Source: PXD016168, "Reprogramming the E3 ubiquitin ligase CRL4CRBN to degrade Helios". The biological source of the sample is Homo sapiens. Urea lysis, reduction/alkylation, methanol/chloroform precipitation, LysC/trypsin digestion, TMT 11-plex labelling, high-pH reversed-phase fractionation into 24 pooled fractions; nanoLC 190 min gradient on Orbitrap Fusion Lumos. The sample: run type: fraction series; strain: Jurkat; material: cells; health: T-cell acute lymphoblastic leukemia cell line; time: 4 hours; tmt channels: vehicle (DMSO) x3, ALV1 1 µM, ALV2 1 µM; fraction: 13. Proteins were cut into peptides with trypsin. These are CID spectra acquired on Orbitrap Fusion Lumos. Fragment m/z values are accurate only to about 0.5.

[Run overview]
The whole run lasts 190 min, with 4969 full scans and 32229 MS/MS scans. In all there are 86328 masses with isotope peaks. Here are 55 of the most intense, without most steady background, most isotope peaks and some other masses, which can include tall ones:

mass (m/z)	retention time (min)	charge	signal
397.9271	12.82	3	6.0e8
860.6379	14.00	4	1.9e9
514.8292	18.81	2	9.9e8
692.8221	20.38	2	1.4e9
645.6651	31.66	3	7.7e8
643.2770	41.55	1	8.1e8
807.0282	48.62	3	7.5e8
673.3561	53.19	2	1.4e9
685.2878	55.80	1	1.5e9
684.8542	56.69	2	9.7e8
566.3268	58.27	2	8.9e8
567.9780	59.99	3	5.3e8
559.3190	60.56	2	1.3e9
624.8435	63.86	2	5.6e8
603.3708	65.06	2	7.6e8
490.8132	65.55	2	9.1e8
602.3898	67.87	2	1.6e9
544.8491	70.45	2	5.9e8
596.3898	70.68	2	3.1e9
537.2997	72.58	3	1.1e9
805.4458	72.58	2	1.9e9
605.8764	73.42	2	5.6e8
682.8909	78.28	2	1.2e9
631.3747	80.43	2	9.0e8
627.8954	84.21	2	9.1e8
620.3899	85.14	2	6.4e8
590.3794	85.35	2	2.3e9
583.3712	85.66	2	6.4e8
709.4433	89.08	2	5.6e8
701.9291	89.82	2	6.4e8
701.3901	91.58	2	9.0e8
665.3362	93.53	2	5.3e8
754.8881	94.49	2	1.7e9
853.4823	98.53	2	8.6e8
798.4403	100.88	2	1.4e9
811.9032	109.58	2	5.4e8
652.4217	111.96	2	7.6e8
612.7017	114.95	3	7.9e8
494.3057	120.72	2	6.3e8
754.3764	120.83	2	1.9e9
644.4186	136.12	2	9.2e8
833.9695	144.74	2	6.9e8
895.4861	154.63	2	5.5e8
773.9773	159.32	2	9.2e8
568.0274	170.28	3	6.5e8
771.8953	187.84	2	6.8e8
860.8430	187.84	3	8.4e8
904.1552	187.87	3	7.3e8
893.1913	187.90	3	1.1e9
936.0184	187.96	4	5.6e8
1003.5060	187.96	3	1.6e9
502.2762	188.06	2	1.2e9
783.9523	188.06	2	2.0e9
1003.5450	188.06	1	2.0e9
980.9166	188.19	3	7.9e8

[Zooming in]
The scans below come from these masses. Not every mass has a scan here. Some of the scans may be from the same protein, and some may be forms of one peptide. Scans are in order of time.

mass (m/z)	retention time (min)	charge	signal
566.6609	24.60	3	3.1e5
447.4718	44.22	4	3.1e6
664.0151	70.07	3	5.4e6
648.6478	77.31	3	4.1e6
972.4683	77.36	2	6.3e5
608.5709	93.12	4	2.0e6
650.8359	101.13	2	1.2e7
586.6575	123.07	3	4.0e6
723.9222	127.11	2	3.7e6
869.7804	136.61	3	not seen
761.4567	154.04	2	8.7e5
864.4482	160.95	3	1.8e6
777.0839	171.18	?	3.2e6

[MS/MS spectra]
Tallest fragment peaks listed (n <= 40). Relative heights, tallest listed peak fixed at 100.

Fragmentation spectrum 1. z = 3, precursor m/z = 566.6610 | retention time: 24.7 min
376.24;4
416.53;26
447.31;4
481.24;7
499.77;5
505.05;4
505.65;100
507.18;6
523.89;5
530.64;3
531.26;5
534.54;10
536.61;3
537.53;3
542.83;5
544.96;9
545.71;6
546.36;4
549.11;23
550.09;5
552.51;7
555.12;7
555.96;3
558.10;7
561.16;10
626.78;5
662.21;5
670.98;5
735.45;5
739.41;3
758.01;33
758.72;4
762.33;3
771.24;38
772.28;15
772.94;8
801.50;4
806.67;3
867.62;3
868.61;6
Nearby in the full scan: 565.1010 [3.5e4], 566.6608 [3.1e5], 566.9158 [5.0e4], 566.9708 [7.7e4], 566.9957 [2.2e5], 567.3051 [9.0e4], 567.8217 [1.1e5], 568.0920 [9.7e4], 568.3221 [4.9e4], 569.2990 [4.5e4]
What each peak is: {"376.24": "y(1) +K(+229.16)", "447.31": "y(2) +A", "867.62": "y(5) +EQY", "416.53": "b(3)^2 +(+229.16)-EK(+229.16)D", "544.96": "b(5)^2 +EQ"}
Candidate: (+229.16)-EK(+229.16)DEQYAK(+229.16) (0.55) or another sequence or form (0.45)
From: Kinesin-like protein KIF16B (KIF16B, Q96L93), if the peptide is right

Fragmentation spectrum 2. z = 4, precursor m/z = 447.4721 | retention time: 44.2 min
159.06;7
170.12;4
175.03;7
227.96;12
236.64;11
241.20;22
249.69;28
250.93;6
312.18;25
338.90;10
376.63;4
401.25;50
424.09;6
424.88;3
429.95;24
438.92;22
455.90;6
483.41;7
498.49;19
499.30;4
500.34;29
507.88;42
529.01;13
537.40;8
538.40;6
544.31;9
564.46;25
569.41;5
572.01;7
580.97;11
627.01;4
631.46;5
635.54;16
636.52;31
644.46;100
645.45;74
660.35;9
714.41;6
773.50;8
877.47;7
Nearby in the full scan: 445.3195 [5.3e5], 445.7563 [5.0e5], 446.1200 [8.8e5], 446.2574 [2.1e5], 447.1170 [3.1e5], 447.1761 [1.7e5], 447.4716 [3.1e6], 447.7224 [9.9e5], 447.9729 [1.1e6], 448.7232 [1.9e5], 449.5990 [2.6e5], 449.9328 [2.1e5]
What each peak is: {"175.03": "y(1) +R", "312.18": "y(2) +H", "249.69": "y(3)^2 +W", "714.41": "y(5) +SE", "877.47": "y(6) +Y", "507.88": "y(7)^2 +H", "338.90": "y(7)^3", "564.46": "y(8)^2 +L", "644.46": "y(9)^2 +C(+57.02)", "429.95": "y(9)^3", "401.25": "b(2) +(+229.16)-NG", "500.34": "b(3) +V", "660.35": "b(4) +C(+57.02)", "773.50": "b(5) +L", "455.90": "b(6)^2 +H", "537.40": "b(7)^2 +Y", "580.97": "b(8)^2 +S", "636.52": "b(9)-H2O^2", "159.06": "immonium W"}
Candidate: (+229.16)-NGVC(+57.02)LHYSEWHR (0.99)
From: Trafficking protein particle complex subunit 1 (TRAPPC1, Q9Y5R8)

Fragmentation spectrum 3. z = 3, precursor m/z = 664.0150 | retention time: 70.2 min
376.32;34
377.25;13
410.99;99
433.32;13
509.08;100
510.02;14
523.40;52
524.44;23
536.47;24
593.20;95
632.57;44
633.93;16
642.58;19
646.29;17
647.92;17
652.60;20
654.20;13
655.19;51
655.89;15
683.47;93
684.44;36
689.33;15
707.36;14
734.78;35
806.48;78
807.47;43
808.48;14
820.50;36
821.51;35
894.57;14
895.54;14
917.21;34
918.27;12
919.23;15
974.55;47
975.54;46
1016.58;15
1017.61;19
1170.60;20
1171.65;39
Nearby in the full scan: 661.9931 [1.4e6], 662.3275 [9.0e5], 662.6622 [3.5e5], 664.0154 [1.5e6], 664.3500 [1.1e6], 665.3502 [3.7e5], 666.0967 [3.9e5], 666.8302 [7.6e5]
What each peak is: {"376.32": "y(1) +K(+229.16)", "523.40": "y(2) +F", "683.47": "y(3) +C(+57.02)", "820.50": "y(4) +H", "410.99": "y(4)^2", "1016.58": "y(6) +PV", "509.08": "y(6)^2", "593.20": "y(8)^2 +PA", "642.58": "y(9)^2 +V", "707.36": "b(4)", "806.48": "b(5) +V", "974.55": "b(7) +PA", "536.47": "b(8)^2 +P", "1170.60": "b(9) +V", "654.20": "b(10)^2 +H", "734.78": "b(11)^2 +C(+57.02)", "689.33": "b(4)-H2O", "524.44": "y(2) isotope", "684.44": "y(3) isotope", "807.47": "b(5) isotope"}
Candidate: (+229.16)-ETC(+57.02)SVPAPVHC(+57.02)FK(+229.16) (0.99)
From: Polycomb protein SCMH1 (SCMH1, Q96GD3)

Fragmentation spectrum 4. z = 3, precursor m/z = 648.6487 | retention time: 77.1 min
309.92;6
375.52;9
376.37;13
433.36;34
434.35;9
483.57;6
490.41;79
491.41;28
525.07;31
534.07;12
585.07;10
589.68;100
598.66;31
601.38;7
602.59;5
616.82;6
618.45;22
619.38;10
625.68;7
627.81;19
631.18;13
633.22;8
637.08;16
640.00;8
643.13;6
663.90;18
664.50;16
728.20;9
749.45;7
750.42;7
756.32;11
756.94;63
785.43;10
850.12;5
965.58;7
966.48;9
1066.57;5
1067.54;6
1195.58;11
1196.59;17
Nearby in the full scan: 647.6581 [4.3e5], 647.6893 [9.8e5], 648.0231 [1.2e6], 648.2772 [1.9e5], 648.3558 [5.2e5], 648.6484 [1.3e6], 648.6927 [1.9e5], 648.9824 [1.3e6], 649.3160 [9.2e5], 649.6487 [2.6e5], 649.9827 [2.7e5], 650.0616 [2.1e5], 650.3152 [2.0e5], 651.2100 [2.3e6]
What each peak is: {"376.37": "y(1) +K(+229.16)", "433.36": "y(2) +G", "490.41": "y(3) +G", "618.45": "y(4) +Q", "309.92": "y(4)^2", "749.45": "y(5) +M", "375.52": "y(5)^2", "965.58": "b(6)", "483.57": "b(6)^2", "1066.57": "b(7) +T", "534.07": "b(7)^2", "1195.58": "b(8) +E", "598.66": "b(8)^2", "663.90": "b(9)^2 +M", "728.20": "b(10)^2 +Q", "756.32": "b(11)^2 +G", "601.38": "y(4)-NH3", "525.07": "b(7)-H2O^2", "589.68": "b(8)-H2O^2", "434.35": "y(2) isotope", "491.41": "y(3) isotope", "619.38": "y(4) isotope"}
Candidate: (+229.16)-TNMEEMTEMQGGK(+229.16) (0.99)
From: Protein ECT2 (ECT2, Q9H8V3)

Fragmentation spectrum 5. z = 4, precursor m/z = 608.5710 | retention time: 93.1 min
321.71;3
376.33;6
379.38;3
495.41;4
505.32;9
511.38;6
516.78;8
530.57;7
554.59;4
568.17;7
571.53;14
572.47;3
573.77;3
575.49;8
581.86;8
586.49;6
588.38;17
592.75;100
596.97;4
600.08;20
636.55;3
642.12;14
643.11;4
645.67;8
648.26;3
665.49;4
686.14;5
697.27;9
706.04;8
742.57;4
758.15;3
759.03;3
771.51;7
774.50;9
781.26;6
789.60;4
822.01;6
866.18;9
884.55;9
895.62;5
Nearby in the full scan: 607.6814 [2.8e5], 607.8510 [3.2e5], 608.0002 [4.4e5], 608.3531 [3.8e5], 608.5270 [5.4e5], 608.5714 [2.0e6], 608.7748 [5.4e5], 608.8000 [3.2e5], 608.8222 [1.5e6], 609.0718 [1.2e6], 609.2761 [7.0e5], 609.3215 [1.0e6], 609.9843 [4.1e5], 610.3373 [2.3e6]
What each peak is: {"376.33": "y(1) +K(+229.16)", "505.32": "y(2) +E", "321.71": "y(3)^2 +H", "789.60": "y(4) +F", "642.12": "y(8)^2", "706.04": "y(9)^2 +Q", "774.50": "y(10)^2 +H", "516.78": "y(10)^3", "592.75": "y(12)^3 +NI", "586.49": "b(3) +(+229.16)-VQE", "884.55": "b(6) +ANI", "575.49": "b(8)^2 +HQ", "895.62": "b(13)^2"}
Candidate: (+229.16)-VQEANIHQFM(+15.99)AQFHEK(+229.16) (0.99)
From: Ubiquitin conjugation factor E4 A (UBE4A, Q14139)

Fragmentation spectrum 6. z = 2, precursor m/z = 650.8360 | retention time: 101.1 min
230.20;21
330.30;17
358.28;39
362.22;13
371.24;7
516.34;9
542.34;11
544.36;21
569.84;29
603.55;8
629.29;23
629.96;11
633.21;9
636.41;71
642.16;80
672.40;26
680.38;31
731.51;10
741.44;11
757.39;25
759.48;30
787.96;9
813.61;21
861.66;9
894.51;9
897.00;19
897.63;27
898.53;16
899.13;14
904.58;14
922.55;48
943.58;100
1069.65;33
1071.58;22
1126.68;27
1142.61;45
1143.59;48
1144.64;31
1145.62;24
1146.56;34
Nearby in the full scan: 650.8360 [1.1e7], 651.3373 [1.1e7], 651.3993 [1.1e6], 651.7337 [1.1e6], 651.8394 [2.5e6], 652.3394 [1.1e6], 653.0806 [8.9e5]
What each peak is: {"542.34": "y(4)", "629.29": "y(5) +S", "757.39": "y(6) +Q", "943.58": "y(7) +W", "358.28": "b(1) +(+229.16)-Q", "544.36": "b(2) +W", "672.40": "b(3) +Q", "759.48": "b(4) +S", "922.55": "b(5) +Y", "1069.65": "b(6) +F", "1126.68": "b(7) +G", "362.22": "y(3)-NH3", "741.44": "b(4)-H2O", "904.58": "b(5)-H2O", "330.30": "a(1)", "516.34": "a(2)", "731.51": "a(4)", "894.51": "a(5)", "642.16": "parent-H2O^2"}
Candidate: (+229.16)-QWQSYFGR (0.99)
From: Protein SCAI (SCAI, Q8N9R8)

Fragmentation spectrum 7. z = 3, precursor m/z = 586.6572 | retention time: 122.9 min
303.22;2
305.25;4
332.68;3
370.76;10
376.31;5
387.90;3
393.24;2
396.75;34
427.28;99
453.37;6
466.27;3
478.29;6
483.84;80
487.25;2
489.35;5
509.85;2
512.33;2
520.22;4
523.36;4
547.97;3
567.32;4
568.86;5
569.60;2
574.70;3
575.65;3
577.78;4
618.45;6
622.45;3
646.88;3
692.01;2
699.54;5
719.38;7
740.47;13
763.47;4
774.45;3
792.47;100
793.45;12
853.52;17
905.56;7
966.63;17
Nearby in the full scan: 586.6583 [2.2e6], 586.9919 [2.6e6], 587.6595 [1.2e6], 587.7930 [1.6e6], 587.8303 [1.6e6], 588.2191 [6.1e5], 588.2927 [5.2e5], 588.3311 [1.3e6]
What each peak is: {"303.22": "y(3) +GAR", "466.27": "y(4) +Y", "567.32": "y(5) +T", "396.75": "y(7)^2 +PQ", "905.56": "y(8) +L", "453.37": "y(8)^2", "509.85": "y(9)^2 +L", "512.33": "b(4)", "740.47": "b(6) +PM", "370.76": "b(6)^2", "853.52": "b(7) +L", "966.63": "b(8) +L", "483.84": "b(8)^2", "646.88": "b(11)^2 +PQT", "774.45": "y(7)-H2O", "427.28": "b(7)^2 or a(3)", "792.47": "y(7) or b(14)^2"}
Candidate: (+229.16)-APGGPMLLPQTYGAR (0.99)
From: Spliceosome associated factor 3, U4/U6 recycling protein (SART3, Q15020)

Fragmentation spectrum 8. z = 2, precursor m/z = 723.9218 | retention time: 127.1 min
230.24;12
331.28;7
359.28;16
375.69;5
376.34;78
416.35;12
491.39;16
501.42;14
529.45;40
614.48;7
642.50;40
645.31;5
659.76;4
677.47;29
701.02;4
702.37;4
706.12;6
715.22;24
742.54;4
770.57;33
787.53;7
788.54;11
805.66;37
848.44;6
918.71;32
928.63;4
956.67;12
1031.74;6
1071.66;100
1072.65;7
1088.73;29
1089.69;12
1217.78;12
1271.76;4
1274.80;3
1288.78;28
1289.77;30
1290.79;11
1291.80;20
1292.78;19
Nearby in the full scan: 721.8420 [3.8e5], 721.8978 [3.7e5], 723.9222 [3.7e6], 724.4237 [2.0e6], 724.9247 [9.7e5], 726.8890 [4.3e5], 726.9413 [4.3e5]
What each peak is: {"376.34": "y(1) +K(+229.16)", "491.39": "y(2) +D", "677.47": "y(3) +W", "805.66": "y(4) +Q", "918.71": "y(5) +I", "1031.74": "y(6) +L", "1088.73": "y(7) +G", "359.28": "b(1) +(+229.16)-E", "416.35": "b(2) +G", "529.45": "b(3) +L", "642.50": "b(4) +I", "770.57": "b(5) +Q", "956.67": "b(6) +W", "1071.66": "b(7) +D", "787.53": "y(4)-H2O", "788.54": "y(4)-NH3", "331.28": "a(1)", "501.42": "a(3)", "614.48": "a(4)", "742.54": "a(5)", "928.63": "a(6)", "715.22": "parent-H2O^2", "1072.65": "b(7) isotope", "1089.69": "y(7) isotope"}
Candidate: (+229.16)-EGLIQWDK(+229.16) (0.99)
From: Cell surface A33 antigen (GPA33, Q99795)

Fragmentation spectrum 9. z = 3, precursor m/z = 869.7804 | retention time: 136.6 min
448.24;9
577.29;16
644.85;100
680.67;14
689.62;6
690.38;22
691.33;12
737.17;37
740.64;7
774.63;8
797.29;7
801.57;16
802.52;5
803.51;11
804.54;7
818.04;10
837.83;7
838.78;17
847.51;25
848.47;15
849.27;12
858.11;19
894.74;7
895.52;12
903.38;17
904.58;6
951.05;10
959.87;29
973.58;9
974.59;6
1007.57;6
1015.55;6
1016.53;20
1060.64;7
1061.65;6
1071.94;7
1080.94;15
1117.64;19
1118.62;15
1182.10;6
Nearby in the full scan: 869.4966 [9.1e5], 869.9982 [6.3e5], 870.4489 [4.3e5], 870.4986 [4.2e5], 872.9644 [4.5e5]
What each peak is: {"448.24": "y(4)", "577.29": "y(5) +E", "690.38": "y(6) +L", "803.51": "y(7) +L", "973.58": "y(9) +GL", "1060.64": "y(10) +S", "1117.64": "y(11) +G", "847.51": "b(7)", "689.62": "b(15)^2", "774.63": "b(17)^2 +LG", "818.04": "b(18)^2 +S", "903.38": "b(20)^2 +GL", "959.87": "b(21)^2 +L", "1016.53": "b(22)^2 +L", "1080.94": "b(23)^2 +E", "737.17": "b(16)-H2O^2", "691.33": "y(6) isotope", "804.54": "y(7) isotope", "848.47": "b(7) isotope", "974.59": "y(9) isotope", "1061.65": "y(10) isotope", "1118.62": "y(11) isotope"}
Candidate: (+229.16)-AGSAM(+15.99)AIGGGGGSGTLGSGLLLEDSAR (0.90)
From: Forkhead box protein O3 (FOXO3, O43524)

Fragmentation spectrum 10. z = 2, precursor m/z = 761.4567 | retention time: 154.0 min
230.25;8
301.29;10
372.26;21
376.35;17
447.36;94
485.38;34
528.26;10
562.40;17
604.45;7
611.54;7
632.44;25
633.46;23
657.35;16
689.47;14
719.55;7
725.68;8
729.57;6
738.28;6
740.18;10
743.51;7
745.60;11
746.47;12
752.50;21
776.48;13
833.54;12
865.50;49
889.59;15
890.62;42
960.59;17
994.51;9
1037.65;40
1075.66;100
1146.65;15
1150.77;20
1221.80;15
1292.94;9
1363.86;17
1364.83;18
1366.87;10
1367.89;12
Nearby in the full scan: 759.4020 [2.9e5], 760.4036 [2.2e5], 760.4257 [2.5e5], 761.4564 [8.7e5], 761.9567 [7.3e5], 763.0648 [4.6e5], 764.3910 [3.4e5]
What each peak is: {"376.35": "y(1) +K(+229.16)", "447.36": "y(2) +A", "562.40": "y(3) +D", "633.46": "y(4) +A", "746.47": "y(5) +L", "833.54": "y(6) +S", "890.62": "y(7) +G", "1037.65": "y(8) +F", "1150.77": "y(9) +L", "1221.80": "y(10) +A", "611.54": "y(10)^2", "301.29": "b(1) +(+229.16)-A", "372.26": "b(2) +A", "485.38": "b(3) +L", "632.44": "b(4) +F", "689.47": "b(5) +G", "776.48": "b(6) +S", "889.59": "b(7) +L", "960.59": "b(8) +A", "1075.66": "b(9) +D", "1146.65": "b(10) +A", "729.57": "y(5)-NH3", "604.45": "a(4)", "752.50": "parent-H2O^2"}
Candidate: (+229.16)-AALFGSLADAK(+229.16) (0.99)
From: Ubiquitin conjugation factor E4 A (UBE4A, Q14139)

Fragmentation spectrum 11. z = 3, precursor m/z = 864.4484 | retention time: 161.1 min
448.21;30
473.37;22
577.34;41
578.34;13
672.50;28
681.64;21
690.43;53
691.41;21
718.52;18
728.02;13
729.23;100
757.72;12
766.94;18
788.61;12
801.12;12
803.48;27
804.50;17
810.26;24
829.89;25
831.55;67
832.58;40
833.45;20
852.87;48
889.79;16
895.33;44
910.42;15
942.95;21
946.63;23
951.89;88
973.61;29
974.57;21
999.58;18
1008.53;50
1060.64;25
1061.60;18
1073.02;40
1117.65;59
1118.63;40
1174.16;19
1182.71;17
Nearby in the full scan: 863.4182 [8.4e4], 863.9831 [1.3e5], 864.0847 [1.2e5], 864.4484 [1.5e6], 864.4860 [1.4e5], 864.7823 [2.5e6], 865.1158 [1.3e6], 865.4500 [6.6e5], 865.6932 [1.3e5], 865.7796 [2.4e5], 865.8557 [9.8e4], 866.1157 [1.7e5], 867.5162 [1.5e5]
Against scan 9, this peptide measures about 16.00 Da lighter. Recurring here: that scan's y(4), y(5), y(6), y(7), y(9), y(10) and y(11). Shifted by that mass, divided by the ion's charge: scan 9's b(7) to 831.55, b(15)^2 to 681.64, b(18)^2 to 810.26, b(20)^2 to 895.33, b(21)^2 to 951.89.
What each peak is: {"448.21": "y(4)", "577.34": "y(5) +E", "690.43": "y(6) +L", "803.48": "y(7) +L", "973.61": "y(9) +GL", "1060.64": "y(10) +S", "1117.65": "y(11) +G", "852.87": "y(19)^2", "718.52": "b(6)", "831.55": "b(7) +I", "473.37": "b(9)^2 +GG", "681.64": "b(15)^2", "810.26": "b(18)^2 +LGS", "895.33": "b(20)^2 +GL", "951.89": "b(21)^2 +L", "1008.53": "b(22)^2 +L", "1073.02": "b(23)^2 +E", "801.12": "b(18)-H2O^2", "672.50": "b(15)-H2O^2 or y(6)-H2O", "578.34": "y(5) isotope", "691.41": "y(6) isotope", "804.50": "y(7) isotope", "832.58": "b(7) isotope", "974.57": "y(9) isotope", "1061.60": "y(10) isotope", "1118.63": "y(11) isotope"}
Candidate: (+229.16)-AGSAMAIGGGGGSGTLGSGLLLEDSAR (0.90)
From: Forkhead box protein O3 (FOXO3, O43524)

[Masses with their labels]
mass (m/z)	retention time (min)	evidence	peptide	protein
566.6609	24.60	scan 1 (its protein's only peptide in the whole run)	(+229.16)-EK(+229.16)DEQYAK(+229.16) (uncertain)	KIF16B, if the peptide is right (rests on one peptide)
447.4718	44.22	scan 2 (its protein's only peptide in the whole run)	(+229.16)-NGVC(+57.02)LHYSEWHR	TRAPPC1 (rests on one peptide)
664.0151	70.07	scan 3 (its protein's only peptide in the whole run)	(+229.16)-ETC(+57.02)SVPAPVHC(+57.02)FK(+229.16)	SCMH1 (rests on one peptide)
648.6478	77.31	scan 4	(+229.16)-TNMEEMTEMQGGK(+229.16)	ECT2
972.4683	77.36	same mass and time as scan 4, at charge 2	(+229.16)-TNMEEMTEMQGGK(+229.16)	ECT2
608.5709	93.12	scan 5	(+229.16)-VQEANIHQFM(+15.99)AQFHEK(+229.16)	UBE4A
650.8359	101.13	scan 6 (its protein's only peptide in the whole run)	(+229.16)-QWQSYFGR	SCAI (rests on one peptide)
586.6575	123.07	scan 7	(+229.16)-APGGPMLLPQTYGAR	SART3
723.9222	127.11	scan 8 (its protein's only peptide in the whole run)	(+229.16)-EGLIQWDK(+229.16)	GPA33 (rests on one peptide)
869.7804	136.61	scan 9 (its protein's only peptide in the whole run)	(+229.16)-AGSAM(+15.99)AIGGGGGSGTLGSGLLLEDSAR	FOXO3 (rests on one peptide)
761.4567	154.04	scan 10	(+229.16)-AALFGSLADAK(+229.16)	UBE4A
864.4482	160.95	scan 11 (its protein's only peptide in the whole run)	(+229.16)-AGSAMAIGGGGGSGTLGSGLLLEDSAR	FOXO3 (rests on one peptide)
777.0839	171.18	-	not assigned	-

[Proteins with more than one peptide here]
- Scans 5 and 10: 2 peptides of Ubiquitin conjugation factor E4 A (UBE4A, Q14139). These scans cover residues 16-26 and 365-380 of its 1066 residues.